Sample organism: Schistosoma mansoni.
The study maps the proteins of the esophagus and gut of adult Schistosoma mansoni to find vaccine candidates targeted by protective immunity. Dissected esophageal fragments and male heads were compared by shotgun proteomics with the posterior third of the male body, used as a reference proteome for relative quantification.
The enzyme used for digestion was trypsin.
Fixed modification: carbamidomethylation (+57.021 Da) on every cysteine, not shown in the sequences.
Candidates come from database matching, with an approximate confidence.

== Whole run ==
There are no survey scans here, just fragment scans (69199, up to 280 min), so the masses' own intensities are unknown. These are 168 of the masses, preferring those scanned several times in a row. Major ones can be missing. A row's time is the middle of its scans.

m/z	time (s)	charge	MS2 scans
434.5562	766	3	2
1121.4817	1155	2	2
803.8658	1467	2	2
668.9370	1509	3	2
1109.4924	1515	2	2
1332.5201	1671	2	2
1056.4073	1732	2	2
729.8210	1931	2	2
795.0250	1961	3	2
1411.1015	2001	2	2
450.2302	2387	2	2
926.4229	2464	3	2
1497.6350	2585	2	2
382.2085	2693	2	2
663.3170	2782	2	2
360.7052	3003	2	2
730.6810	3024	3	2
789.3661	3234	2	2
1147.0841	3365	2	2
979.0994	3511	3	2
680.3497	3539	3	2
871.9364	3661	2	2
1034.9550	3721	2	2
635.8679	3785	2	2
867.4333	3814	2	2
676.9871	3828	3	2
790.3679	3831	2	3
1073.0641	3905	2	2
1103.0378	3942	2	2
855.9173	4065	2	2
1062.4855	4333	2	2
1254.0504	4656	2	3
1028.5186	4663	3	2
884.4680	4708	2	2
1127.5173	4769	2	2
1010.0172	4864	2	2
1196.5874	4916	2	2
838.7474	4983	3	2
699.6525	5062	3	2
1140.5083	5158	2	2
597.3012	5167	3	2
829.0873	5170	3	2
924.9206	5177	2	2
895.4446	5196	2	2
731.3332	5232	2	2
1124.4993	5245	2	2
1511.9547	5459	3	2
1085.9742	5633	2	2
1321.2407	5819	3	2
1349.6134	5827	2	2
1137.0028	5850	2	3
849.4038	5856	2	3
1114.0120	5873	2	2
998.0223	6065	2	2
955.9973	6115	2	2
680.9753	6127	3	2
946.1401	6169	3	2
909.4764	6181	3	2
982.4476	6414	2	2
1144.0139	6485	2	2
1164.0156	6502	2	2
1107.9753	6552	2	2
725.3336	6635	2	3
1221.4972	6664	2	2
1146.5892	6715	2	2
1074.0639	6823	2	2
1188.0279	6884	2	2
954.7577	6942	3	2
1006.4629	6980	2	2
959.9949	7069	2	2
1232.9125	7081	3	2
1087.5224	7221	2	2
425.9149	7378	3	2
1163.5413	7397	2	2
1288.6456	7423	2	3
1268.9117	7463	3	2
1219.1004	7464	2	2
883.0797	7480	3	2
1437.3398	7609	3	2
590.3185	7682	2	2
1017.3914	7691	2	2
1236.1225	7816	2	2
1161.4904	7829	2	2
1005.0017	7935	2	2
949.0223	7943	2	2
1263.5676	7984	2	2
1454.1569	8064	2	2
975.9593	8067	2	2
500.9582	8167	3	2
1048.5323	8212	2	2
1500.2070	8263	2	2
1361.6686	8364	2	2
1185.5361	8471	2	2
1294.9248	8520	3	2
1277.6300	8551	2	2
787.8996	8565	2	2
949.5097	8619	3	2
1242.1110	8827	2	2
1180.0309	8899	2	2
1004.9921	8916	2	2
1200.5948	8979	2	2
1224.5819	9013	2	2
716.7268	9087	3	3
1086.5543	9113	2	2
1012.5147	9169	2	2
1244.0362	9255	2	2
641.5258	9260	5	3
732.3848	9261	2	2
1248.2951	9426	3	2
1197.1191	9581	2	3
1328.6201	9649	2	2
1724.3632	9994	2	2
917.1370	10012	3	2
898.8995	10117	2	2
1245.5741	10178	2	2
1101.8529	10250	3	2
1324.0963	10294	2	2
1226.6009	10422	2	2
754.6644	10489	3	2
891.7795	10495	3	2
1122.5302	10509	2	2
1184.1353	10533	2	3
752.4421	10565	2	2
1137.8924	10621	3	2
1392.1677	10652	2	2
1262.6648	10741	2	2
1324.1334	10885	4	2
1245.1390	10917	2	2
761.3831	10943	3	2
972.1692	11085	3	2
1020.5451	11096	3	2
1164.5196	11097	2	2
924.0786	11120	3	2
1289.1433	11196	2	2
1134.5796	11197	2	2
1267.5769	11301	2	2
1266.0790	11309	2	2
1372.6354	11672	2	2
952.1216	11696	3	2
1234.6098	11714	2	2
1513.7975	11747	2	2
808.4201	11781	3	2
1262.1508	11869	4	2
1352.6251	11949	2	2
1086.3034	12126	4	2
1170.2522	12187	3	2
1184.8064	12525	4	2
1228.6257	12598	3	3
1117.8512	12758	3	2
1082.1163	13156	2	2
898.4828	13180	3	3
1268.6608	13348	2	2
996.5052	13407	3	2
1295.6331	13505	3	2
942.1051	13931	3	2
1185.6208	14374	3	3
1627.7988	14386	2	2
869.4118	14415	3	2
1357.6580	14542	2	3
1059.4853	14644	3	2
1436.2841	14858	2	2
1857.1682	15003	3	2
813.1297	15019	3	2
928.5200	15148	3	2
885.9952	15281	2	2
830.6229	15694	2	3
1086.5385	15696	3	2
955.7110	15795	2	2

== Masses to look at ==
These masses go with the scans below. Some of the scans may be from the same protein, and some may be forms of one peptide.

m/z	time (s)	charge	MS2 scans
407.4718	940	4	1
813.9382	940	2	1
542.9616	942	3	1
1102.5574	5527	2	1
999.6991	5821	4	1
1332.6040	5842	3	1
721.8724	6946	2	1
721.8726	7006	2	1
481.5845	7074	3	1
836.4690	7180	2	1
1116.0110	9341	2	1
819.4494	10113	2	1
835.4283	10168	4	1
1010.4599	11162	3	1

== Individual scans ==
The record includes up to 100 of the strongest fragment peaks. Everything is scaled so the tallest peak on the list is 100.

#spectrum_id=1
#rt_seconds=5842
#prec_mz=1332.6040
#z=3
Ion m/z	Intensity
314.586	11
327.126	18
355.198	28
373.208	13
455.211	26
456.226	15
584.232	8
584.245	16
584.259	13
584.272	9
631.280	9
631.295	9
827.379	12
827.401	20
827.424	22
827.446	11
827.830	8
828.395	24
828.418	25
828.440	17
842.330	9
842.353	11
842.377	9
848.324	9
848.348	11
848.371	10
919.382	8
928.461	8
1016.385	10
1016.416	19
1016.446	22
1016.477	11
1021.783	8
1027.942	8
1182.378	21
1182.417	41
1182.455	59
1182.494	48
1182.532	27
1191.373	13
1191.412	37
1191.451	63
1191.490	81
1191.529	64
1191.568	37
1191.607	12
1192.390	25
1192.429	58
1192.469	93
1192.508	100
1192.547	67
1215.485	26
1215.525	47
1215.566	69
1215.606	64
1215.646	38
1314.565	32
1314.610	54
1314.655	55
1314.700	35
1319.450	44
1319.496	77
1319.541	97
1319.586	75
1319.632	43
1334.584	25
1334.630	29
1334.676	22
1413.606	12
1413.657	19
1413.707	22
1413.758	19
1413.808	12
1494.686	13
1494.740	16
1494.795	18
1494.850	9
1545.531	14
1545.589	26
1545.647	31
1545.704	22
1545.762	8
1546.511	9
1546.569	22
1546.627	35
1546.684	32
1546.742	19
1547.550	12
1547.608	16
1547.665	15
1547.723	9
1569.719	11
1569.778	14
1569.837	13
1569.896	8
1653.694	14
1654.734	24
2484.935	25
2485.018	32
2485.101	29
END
Peak assignments:
y3: 373.208
y5: 631.295
y7: 827.424
y8: 928.461
y11: 1215.566
y12: 1314.655
y13: 1413.707
y15: 1569.778
b7: 848.348
b10: 1191.490
b11: 1319.541
b13: 1545.647
b18++: 1027.942
y3-H2O: 355.198
y8-NH3++: 456.226
y14-H2O: 1494.795
b16-NH3++: 919.382
Putative peptide: FADDRNEVEDQPEHATAENEEGVVVGTETPVEEEPK (fairly confident, 90%)

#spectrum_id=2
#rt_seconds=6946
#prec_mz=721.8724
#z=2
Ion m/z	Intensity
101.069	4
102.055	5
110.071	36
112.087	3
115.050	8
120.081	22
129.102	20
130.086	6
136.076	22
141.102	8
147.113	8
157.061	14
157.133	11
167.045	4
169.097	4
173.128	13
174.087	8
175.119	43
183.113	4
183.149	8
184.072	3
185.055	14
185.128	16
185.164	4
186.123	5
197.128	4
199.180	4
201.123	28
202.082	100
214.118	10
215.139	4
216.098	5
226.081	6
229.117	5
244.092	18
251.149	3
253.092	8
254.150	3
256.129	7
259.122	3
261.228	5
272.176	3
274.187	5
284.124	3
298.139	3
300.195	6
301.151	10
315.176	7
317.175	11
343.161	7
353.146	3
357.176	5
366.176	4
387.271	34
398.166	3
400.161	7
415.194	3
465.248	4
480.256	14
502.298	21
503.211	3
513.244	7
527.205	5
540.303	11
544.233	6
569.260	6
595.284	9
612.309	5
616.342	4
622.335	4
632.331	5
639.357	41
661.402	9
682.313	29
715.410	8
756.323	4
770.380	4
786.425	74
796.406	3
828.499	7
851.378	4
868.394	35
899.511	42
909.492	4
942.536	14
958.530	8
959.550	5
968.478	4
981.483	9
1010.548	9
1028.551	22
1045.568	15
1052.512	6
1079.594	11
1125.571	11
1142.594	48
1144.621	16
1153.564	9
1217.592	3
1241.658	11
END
Peak assignments:
y1: 175.119
y2: 274.187
y3: 387.271
y4: 502.298
y5: 639.357
y6: 786.425
y7: 899.511
y8: 1028.551
y9: 1142.594
y10: 1241.658
b2: 202.082
b3: 301.151
b4: 415.194
b5: 544.233
y5-NH3: 622.335
y8-H2O: 1010.548
y9-NH3: 1125.571
b2-H2O: 184.072
b2-NH3: 185.055
b3-NH3: 284.124
b4-NH3: 398.166
b5-NH3: 527.205
a2: 174.087
internal NV-CO: 186.123
internal DL-CO: 201.123
internal NV: 214.118
internal NE-CO: 216.098
internal NE-H2O: 226.081
internal DL: 229.117
internal NE: 244.092
internal HD: 253.092
internal VNE: 343.161
internal NEI: 357.176
internal HDL: 366.176
internal FHD: 400.161
internal HDLV: 465.248
internal IFHD: 513.244
imm(E): 102.055
imm(H): 110.071
imm(R-NH3): 112.087
imm(F): 120.081
Putative peptide: SNVNEIFHDLVR (confident, 99%)

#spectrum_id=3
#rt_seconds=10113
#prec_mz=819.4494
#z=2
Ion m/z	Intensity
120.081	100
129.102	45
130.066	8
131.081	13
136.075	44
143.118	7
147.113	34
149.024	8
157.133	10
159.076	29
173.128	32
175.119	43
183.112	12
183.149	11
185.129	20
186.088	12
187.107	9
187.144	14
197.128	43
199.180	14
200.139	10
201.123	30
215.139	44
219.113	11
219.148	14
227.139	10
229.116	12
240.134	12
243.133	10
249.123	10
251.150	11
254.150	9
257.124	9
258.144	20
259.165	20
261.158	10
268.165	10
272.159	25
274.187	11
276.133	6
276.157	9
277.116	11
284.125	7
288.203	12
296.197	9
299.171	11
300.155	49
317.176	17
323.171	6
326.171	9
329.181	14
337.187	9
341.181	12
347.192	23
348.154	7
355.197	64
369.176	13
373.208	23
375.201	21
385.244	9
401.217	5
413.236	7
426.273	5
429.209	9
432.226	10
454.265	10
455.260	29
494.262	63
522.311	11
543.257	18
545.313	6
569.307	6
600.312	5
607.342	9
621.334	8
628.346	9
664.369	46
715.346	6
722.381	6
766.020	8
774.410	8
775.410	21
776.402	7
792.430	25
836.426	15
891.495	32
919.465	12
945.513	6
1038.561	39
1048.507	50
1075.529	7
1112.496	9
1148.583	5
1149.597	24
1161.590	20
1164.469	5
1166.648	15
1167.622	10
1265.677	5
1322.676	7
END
Peak assignments:
y1: 147.113
y2: 276.157
y3: 347.192
y4: 494.262
y5: 607.342
y6: 664.369
y7: 792.430
y8: 891.495
y9: 1038.561
y11: 1265.677
b2: 159.076
b3: 272.159
b4: 373.208
y1-H2O: 129.102
y2-H2O: 258.144
y3-H2O: 329.181
y7-H2O: 774.410
y7-NH3: 775.410
y10-NH3: 1149.597
b3-H2O: 254.150
b4-H2O: 355.197
b5-H2O: 454.265
a2: 131.081
internal QGI: 299.171
internal FAE: 348.154
internal VQF: 375.201
internal ALTV: 385.244
internal FVQG: 432.226
imm(F): 120.081
Putative peptide: SALTVQFVQGIFAEK (confident, 99%)
Probable co-eluting peptide: LADLIEM[Oxidation]NAEYIAR (2+, m/z 819.41): y1 175.119, b2 185.129, b3 300.155, b4 413.236, y6 722.381, y7 836.426, y9 1112.496

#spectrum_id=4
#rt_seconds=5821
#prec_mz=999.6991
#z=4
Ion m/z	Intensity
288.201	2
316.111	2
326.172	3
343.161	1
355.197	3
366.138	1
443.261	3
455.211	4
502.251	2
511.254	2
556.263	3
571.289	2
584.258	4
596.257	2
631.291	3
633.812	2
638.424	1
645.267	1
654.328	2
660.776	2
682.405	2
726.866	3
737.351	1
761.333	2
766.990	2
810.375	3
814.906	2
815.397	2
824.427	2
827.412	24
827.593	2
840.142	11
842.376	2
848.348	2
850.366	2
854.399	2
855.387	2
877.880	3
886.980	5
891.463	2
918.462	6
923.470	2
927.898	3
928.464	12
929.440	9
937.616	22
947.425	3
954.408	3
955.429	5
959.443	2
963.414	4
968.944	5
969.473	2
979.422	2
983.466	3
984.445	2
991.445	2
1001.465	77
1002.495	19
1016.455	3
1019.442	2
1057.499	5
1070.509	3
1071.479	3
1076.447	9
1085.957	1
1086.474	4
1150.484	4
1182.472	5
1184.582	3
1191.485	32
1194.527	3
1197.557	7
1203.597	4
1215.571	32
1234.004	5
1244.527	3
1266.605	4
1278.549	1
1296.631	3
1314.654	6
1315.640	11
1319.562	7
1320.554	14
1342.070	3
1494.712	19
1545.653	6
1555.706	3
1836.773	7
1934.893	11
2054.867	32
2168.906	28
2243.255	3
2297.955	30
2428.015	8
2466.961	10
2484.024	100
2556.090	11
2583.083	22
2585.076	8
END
Same neutral mass as scan 1, at another charge and at about the same time. Recurring here: scan 1's b10, b11, b13, y5, y7, y8, y11 and y12.
Peak assignments:
y4: 502.251
y5: 631.291
y7: 827.412
y8: 928.464
y9: 1057.499
y11: 1215.571
y12: 1314.654
b7: 848.348
b8: 947.425
b9: 1076.447
b10: 1191.485
b10++: 596.257
b11: 1319.562
b13: 1545.653
b16++: 927.898
b17++: 963.414
b18: 2054.867
b19: 2168.906
b20: 2297.955
b22: 2484.024
b23: 2583.083
y3-H2O: 355.197
y7-NH3: 810.375
y11-H2O: 1197.557
y12-H2O: 1296.631
b16-H2O: 1836.773
b17-H2O++: 954.408
b18-NH3++: 1019.442
b22-NH3: 2466.961
b22-NH3++: 1234.004
internal EEG: 316.111
internal PVE: 326.172
internal NEV: 343.161
internal PVEE: 455.211
internal PVEEE: 584.258
Putative peptide: FADDRNEVEDQPEHATAENEEGVVVGTETPVEEEPK (confident, 99%)

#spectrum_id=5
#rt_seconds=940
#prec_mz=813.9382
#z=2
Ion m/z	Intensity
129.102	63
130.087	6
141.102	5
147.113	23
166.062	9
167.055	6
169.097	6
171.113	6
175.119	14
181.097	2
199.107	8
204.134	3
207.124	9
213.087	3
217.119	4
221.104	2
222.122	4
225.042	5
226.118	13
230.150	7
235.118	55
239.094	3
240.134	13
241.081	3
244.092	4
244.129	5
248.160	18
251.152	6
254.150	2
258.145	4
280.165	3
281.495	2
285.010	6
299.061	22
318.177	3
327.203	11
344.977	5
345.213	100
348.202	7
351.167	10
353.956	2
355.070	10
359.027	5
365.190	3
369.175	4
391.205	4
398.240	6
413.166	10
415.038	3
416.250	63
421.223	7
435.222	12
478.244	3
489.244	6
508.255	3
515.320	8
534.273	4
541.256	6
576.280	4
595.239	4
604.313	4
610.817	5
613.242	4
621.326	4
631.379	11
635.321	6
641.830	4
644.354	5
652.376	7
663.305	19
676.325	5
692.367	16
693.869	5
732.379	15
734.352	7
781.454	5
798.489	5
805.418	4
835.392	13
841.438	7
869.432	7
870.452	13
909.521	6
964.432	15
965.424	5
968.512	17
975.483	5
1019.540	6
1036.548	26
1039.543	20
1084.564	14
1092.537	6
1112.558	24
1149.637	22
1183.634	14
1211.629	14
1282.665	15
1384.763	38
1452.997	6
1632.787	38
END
Peak assignments:
y1: 147.113
y2: 248.160
y3: 345.213
y4: 416.250
y5: 515.320
y6: 652.376
y9: 1036.548
y10: 1149.637
b2: 244.129
b4: 478.244
b9: 1112.558
b10: 1211.629
b11: 1282.665
b11++: 641.830
y1-H2O: 129.102
y1-NH3: 130.087
y2-H2O: 230.150
y3-H2O: 327.203
y4-H2O: 398.240
b2-H2O: 226.118
b13-NH3++: 732.379
a9: 1084.564
a10: 1183.634
parent-NH3++: 805.418
internal PHL: 348.202
internal QHV: 365.190
Putative peptide: DKPHLQQQHVAPTK (confident, 99%)

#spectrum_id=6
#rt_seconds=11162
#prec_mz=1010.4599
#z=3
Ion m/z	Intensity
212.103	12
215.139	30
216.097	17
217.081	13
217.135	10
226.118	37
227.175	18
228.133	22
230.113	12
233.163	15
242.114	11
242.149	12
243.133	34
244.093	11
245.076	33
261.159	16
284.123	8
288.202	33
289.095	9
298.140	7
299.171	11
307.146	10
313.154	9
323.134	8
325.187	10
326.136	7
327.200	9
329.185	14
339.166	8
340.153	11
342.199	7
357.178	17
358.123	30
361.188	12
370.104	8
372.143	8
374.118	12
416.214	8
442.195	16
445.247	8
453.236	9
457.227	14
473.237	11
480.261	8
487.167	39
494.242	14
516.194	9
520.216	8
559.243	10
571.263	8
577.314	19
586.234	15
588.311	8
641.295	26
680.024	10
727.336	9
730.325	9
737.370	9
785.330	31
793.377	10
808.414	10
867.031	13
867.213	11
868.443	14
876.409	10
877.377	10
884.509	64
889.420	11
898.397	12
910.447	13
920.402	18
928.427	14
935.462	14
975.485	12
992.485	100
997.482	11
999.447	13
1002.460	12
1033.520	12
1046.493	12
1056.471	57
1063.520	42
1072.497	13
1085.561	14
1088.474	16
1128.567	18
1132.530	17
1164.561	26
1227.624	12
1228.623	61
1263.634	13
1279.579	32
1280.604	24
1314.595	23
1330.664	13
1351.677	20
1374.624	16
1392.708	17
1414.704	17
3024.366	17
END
Peak assignments:
y4: 494.242
y5: 641.295
y7: 898.397
y8: 999.447
y9: 1056.471
b3: 340.153
b4: 453.236
y9-NH3++: 520.216
y11-CH4SO: 1164.561
y12-CH4SO: 1279.579
Putative peptide: [Gln->pyro-Glu]-QVEIDSQQCM[Oxidation]LEILDTAGTEQFTAM[Oxidation]R (fairly confident, 90%)

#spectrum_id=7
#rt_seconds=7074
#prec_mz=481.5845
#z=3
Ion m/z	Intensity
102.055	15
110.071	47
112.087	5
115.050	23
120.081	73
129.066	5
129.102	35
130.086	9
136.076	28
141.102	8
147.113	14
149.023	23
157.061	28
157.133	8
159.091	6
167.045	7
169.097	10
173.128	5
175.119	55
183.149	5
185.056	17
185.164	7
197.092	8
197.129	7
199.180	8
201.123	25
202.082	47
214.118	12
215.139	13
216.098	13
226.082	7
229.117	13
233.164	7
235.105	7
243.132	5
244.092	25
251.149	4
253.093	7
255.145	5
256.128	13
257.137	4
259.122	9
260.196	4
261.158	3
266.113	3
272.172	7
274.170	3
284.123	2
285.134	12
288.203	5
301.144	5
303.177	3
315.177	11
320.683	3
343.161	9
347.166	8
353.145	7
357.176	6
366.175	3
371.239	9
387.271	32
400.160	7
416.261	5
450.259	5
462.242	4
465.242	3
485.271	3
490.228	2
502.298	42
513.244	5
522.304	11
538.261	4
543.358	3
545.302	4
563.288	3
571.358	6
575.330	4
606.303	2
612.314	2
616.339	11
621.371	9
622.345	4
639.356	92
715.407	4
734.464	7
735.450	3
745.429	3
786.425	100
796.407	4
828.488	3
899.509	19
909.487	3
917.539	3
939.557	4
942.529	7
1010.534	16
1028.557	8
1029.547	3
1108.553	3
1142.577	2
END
The same neutral mass as scan 2, in a different charge state, but 2 min later. Recurring here: scan 2's b2, y1, y3, y4, y5, y6, y7 and y8.
Peak assignments:
y1: 175.119
y3: 387.271
y4: 502.298
y5: 639.356
y6: 786.425
y7: 899.509
y7++: 450.259
y8: 1028.557
b2: 202.082
y4-NH3: 485.271
y8-H2O: 1010.534
y9-NH3++: 563.288
b2-NH3: 185.056
b3-NH3: 284.123
internal DL-CO: 201.123
internal NV: 214.118
internal EI-CO: 215.139
internal NE-CO: 216.098
internal NE-H2O: 226.082
internal DL: 229.117
internal IF-CO: 233.164
internal EI: 243.132
internal NE: 244.092
internal HD: 253.093
internal IF: 261.158
internal FH: 285.134
internal VNE: 343.161
internal NEI: 357.176
internal HDL: 366.175
internal FHD: 400.160
internal HDLV: 465.242
internal IFHD: 513.244
imm(E): 102.055
imm(H): 110.071
imm(R-NH3): 112.087
imm(F): 120.081
Putative peptide: SNVNEIFHDLVR (confident, 99%)

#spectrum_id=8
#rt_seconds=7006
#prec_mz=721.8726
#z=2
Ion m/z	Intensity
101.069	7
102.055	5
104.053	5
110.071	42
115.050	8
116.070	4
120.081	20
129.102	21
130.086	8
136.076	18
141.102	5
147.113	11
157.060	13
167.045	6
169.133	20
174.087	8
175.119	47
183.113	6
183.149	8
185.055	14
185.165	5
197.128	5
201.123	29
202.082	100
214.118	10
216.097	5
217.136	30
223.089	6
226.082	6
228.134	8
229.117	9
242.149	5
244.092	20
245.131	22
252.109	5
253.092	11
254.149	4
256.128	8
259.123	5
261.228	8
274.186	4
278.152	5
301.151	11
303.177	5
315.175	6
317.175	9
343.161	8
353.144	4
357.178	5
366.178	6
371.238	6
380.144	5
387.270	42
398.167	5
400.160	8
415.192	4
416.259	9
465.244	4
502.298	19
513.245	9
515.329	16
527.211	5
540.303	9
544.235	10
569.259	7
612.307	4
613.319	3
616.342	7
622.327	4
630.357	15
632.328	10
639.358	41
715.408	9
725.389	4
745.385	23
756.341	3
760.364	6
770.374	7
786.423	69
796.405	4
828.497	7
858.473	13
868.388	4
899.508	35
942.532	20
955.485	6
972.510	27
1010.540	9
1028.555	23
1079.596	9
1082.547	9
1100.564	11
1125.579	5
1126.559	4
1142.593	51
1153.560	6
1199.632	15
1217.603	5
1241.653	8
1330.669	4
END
Same precursor as scan 2. Shared peaks include that scan's y3, y4, y5, y6, y7, y8, y9 and y10.
Peak assignments:
y1: 175.119
y2: 274.186
y3: 387.270
y4: 502.298
y5: 639.358
y6: 786.423
y7: 899.508
y8: 1028.555
y9: 1142.593
y10: 1241.653
b2: 202.082
b3: 301.151
b4: 415.192
b5: 544.235
y5-NH3: 622.327
y8-H2O: 1010.540
y9-NH3: 1125.579
b2-NH3: 185.055
b4-NH3: 398.167
b5-NH3: 527.211
a2: 174.087
internal DL-CO: 201.123
internal NV: 214.118
internal NE-CO: 216.097
internal NE-H2O: 226.082
internal DL: 229.117
internal NE: 244.092
internal HD: 253.092
internal VNE: 343.161
internal NEI: 357.178
internal HDL: 366.178
internal FHD: 400.160
internal HDLV: 465.244
internal IFHD: 513.245
imm(E): 102.055
imm(H): 110.071
imm(F): 120.081
Putative peptide: SNVNEIFHDLVR (confident, 99%)

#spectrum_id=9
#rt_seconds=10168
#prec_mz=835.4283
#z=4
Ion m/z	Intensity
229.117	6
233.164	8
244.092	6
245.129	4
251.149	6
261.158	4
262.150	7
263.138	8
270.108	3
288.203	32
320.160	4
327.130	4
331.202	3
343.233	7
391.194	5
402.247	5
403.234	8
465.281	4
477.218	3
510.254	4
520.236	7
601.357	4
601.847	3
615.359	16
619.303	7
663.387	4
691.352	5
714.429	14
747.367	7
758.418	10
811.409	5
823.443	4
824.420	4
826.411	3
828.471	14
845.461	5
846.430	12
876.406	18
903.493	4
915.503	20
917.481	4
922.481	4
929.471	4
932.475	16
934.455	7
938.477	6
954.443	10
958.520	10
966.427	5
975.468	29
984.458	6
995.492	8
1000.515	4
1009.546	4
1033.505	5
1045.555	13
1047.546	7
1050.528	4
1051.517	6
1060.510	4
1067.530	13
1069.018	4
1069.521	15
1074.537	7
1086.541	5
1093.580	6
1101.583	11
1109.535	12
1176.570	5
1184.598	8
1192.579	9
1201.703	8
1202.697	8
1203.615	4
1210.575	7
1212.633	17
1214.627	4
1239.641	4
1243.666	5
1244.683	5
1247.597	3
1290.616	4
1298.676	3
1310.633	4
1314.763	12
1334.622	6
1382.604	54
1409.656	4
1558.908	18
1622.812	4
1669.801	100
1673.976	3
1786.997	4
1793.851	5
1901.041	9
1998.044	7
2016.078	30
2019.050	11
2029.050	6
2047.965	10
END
Peak assignments:
y2: 288.203
y3: 403.234
y7: 845.461
y9: 1093.580
y16++: 922.481
b2: 229.117
b8: 966.427
b22++: 1247.597
b18-H2O: 2029.050
Putative peptide: DLYM[Oxidation]KNGQGFLLVYSITSQATFTDLIDLR (doubtful, 30%); else none of these (leaning, 70%)

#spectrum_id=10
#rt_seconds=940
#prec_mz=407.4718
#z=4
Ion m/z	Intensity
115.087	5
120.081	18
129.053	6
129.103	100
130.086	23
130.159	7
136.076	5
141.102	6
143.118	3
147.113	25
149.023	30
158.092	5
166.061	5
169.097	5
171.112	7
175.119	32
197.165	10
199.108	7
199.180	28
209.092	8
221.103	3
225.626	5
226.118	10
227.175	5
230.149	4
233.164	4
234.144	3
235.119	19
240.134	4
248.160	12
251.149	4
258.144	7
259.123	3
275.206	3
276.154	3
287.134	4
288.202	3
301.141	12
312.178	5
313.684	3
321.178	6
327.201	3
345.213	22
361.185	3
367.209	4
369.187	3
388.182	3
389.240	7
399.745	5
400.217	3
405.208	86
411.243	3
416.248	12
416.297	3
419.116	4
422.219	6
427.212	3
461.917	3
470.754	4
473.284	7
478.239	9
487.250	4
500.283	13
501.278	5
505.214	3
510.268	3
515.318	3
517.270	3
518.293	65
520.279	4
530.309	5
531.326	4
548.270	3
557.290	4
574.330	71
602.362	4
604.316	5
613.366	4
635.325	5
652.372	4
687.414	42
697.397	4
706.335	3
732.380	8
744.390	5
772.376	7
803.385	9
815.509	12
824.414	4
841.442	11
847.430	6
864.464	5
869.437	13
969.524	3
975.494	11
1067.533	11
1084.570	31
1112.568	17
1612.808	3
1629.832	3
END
The same neutral mass as scan 5, in a different charge state and at about the same time. The peaks in common include that scan's b4, b9, y1, y2, y3, y4, y5 and y6.
Peak assignments:
y1: 147.113
y2: 248.160
y3: 345.213
y4: 416.248
y5: 515.318
y6: 652.372
y12+++: 461.917
b4: 478.239
b7: 847.430
b8: 975.494
b9: 1112.568
y1-H2O: 129.103
y1-NH3: 130.086
y2-H2O: 230.149
y3-H2O: 327.201
y9-NH3++: 510.268
b2-H2O: 226.118
b9-NH3++: 548.270
b13-NH3++: 732.380
Putative peptide: DKPHLQQQHVAPTK (confident, 99%)

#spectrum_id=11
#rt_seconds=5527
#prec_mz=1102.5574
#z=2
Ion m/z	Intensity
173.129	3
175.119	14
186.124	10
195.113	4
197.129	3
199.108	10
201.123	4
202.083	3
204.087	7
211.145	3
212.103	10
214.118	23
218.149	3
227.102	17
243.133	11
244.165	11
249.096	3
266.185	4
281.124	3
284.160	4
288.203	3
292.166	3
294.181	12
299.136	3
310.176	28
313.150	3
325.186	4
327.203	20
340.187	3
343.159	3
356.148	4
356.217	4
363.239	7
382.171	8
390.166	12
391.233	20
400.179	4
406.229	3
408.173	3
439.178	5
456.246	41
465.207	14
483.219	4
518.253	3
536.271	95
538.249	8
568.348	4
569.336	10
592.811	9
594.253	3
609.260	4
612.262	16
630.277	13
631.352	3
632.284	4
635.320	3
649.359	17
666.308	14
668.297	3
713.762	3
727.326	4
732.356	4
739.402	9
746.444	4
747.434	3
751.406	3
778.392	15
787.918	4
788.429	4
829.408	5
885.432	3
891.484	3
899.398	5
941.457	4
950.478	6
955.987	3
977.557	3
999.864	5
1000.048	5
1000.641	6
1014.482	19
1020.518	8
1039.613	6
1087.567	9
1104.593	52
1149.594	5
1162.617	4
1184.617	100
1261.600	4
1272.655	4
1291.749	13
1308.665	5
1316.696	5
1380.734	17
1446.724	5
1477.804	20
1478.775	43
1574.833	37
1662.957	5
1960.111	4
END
Peak assignments:
y2: 218.149
y4: 406.229
y7: 746.444
y10: 1087.567
y11: 1184.617
y11++: 592.811
y13: 1380.734
y14: 1477.804
y14++: 739.402
y15: 1574.833
y15++: 787.918
b2: 199.108
b3: 313.150
b4: 400.179
b6: 630.277
b7: 727.326
b10: 1020.518
y2-NH3: 201.123
b4-H2O: 382.171
b5-H2O: 483.219
b6-H2O: 612.262
internal PNS-H2O: 281.124
internal PPP: 292.166
internal PPV: 294.181
internal PNS: 299.136
internal DVQ: 343.159
internal PPPV: 391.233
internal DVQI: 456.246
internal PPEDV: 538.249
internal PPEDVQ: 666.308
Putative peptide: TPNSTEPPPVPPEDVQITSAK (confident, 99%)

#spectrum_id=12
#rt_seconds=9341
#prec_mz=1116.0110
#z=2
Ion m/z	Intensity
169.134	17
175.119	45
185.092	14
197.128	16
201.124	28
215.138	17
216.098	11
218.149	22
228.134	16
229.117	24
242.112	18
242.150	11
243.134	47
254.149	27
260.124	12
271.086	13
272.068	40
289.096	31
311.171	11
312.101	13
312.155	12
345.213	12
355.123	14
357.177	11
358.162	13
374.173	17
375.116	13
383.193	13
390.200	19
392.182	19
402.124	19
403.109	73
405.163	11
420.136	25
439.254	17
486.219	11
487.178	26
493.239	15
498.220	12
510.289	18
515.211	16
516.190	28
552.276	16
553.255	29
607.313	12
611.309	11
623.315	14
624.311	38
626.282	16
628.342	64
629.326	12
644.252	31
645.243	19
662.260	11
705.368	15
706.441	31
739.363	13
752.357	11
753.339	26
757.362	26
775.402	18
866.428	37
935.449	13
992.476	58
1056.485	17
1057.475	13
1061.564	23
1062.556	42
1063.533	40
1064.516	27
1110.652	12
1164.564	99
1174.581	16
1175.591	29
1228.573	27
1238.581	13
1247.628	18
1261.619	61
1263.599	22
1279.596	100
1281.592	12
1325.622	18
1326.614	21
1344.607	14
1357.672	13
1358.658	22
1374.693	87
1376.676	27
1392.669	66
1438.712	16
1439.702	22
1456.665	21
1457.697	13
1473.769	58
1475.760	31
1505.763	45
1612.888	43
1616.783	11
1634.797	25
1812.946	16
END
Peak assignments:
y1: 175.119
y9: 1056.485
y11: 1228.573
y13: 1456.665
b2: 289.096
b3: 420.136
b5: 662.260
y6-CH4SO: 705.368
y9-CH4SO: 992.476
y11-CH4SO: 1164.564
y12-CH4SO: 1279.596
y13-CH4SO: 1392.669
y14-CH4SO: 1505.763
y15-CH4SO: 1634.797
b2-H2O: 271.086
b2-NH3: 272.068
b3-H2O: 402.124
b3-NH3: 403.109
b4-H2O: 515.211
b4-NH3: 516.190
b5-H2O: 644.252
b5-NH3: 645.243
Putative peptide: QCMLEILDTAGTEQFTAM[Oxidation]R (fairly confident, 90%)
Probable co-eluting peptide: GTLEDQIVQANPVLEAYGNAK (2+, m/z 1115.57): y2 218.149, y5 552.276, y6 623.315, y7 752.357, y10 1061.564, y13 1374.693, y14 1473.769

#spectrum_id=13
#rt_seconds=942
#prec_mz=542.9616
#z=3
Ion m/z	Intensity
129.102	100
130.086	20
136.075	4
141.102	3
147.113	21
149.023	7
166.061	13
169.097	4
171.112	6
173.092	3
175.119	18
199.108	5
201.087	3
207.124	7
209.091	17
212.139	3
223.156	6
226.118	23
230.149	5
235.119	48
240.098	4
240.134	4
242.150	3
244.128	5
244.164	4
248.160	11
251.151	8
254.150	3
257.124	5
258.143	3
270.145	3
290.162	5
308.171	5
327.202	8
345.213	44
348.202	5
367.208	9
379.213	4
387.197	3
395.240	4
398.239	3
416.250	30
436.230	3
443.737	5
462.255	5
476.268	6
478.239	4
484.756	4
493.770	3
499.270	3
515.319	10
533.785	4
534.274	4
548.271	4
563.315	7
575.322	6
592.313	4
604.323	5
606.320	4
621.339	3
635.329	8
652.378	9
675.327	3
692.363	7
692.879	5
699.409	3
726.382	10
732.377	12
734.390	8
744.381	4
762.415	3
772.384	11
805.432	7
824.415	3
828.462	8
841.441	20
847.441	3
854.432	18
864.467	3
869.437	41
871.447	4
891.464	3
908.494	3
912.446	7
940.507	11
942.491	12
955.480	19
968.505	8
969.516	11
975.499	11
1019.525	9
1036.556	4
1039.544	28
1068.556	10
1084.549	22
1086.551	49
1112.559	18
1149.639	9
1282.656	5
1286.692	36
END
The same neutral mass as scan 5, in a different charge state and at about the same time. Recurring here: scan 5's y1, y2, y3, y4, y5, y6, y9 and y10.
Peak assignments:
y1: 147.113
y2: 248.160
y3: 345.213
y4: 416.250
y5: 515.319
y6: 652.378
y8: 908.494
y9: 1036.556
y10: 1149.639
y10++: 575.322
y11: 1286.692
b2: 244.128
b4: 478.239
b7: 847.441
b8: 975.499
b9: 1112.559
b10++: 606.320
b11: 1282.656
y1-H2O: 129.102
y1-NH3: 130.086
y2-H2O: 230.149
y3-H2O: 327.202
y4-H2O: 398.239
y8-NH3: 891.464
y9-NH3: 1019.525
b2-H2O: 226.118
b9-NH3++: 548.271
b13-NH3++: 732.377
internal APT: 270.145
internal HVA: 308.171
internal PHL: 348.202
internal QHVA: 436.230
internal PHLQQ: 604.323
Putative peptide: DKPHLQQQHVAPTK (confident, 99%)
Probable co-eluting peptide: KTQYSTISR (2+, m/z 542.29): y1 175.119, y5 563.315, y6 726.382, y7 854.432, y8 955.480

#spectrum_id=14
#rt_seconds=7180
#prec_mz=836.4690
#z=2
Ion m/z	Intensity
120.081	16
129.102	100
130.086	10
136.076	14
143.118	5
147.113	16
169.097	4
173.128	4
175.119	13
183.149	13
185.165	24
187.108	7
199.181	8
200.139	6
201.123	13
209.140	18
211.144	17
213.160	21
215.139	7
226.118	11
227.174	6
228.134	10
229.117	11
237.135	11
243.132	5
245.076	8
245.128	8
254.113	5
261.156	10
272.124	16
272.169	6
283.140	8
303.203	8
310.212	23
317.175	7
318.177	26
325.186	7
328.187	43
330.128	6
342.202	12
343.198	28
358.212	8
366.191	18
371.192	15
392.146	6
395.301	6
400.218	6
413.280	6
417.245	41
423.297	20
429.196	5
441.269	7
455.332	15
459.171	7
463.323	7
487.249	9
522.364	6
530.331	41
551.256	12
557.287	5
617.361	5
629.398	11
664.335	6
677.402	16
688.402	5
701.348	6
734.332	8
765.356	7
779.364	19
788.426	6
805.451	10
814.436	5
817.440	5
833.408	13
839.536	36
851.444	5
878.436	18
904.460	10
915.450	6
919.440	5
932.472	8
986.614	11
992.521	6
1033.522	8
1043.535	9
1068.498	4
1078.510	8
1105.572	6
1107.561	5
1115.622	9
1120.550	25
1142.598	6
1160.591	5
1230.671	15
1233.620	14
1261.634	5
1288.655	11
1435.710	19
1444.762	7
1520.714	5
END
Peak assignments:
y1: 147.113
y2: 261.156
y3: 318.177
y4: 417.245
y5: 530.331
y6: 629.398
y8: 839.536
y9: 986.614
y11: 1230.671
y13: 1444.762
b3: 343.198
b5: 557.287
b7: 833.408
b9: 1043.535
b10: 1142.598
y1-H2O: 129.102
y1-NH3: 130.086
y4-NH3: 400.218
b2-NH3: 211.144
b3-H2O: 325.186
internal PLV: 310.212
internal DVD: 330.128
internal FPL: 358.212
internal DEF: 392.146
internal PLVL: 423.297
internal DVDE: 459.171
internal PLVLV: 522.364
imm(F): 120.081
Putative peptide: VKDVDEFPLVLVGNK (confident, 99%)

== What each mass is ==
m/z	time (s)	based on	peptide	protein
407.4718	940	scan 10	DKPHLQQQHVAPTK	HABP4_PAI-RBP1 domain-containing protein (G4VL28)
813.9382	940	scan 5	DKPHLQQQHVAPTK	HABP4_PAI-RBP1 domain-containing protein (G4VL28)
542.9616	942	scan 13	DKPHLQQQHVAPTK	HABP4_PAI-RBP1 domain-containing protein (G4VL28)
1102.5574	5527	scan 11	TPNSTEPPPVPPEDVQITSAK	HABP4_PAI-RBP1 domain-containing protein (G4VL28)
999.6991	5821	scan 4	FADDRNEVEDQPEHATAENEEGVVVGTETPVEEEPK	HABP4_PAI-RBP1 domain-containing protein (G4VL28)
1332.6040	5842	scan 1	FADDRNEVEDQPEHATAENEEGVVVGTETPVEEEPK	HABP4_PAI-RBP1 domain-containing protein (G4VL28)
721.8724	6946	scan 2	SNVNEIFHDLVR	small monomeric GTPase (G4VFV4)
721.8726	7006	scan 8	SNVNEIFHDLVR	small monomeric GTPase (G4VFV4)
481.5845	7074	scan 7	SNVNEIFHDLVR	small monomeric GTPase (G4VFV4)
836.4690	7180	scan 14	VKDVDEFPLVLVGNK	small monomeric GTPase (G4VFV4)
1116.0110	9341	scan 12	QCMLEILDTAGTEQFTAM[Oxidation]R	small monomeric GTPase (G4VFV4)
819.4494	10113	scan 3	SALTVQFVQGIFAEK	small monomeric GTPase (G4VFV4)
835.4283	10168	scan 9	DLYM[Oxidation]KNGQGFLLVYSITSQATFTDLIDLR (only a guess)	small monomeric GTPase (G4VFV4), if the peptide is right
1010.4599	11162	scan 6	[Gln->pyro-Glu]-QVEIDSQQCM[Oxidation]LEILDTAGTEQFTAM[Oxidation]R	small monomeric GTPase (G4VFV4)

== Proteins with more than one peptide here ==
- Scans 1, 4, 5, 10, 11 and 13: 3 peptides of HABP4_PAI-RBP1 domain-containing protein (G4VL28). These scans cover residues 49-62, 87-107 and 232-267 of its 417 residues.
- Scans 2, 3, 6, 7, 8, 12 and 14: 5 peptides of small monomeric GTPase (G4VFV4). These scans cover residues 17-31, 43-68, 103-117 and 151-162 of its 184 residues. Scan 9 may belong here too.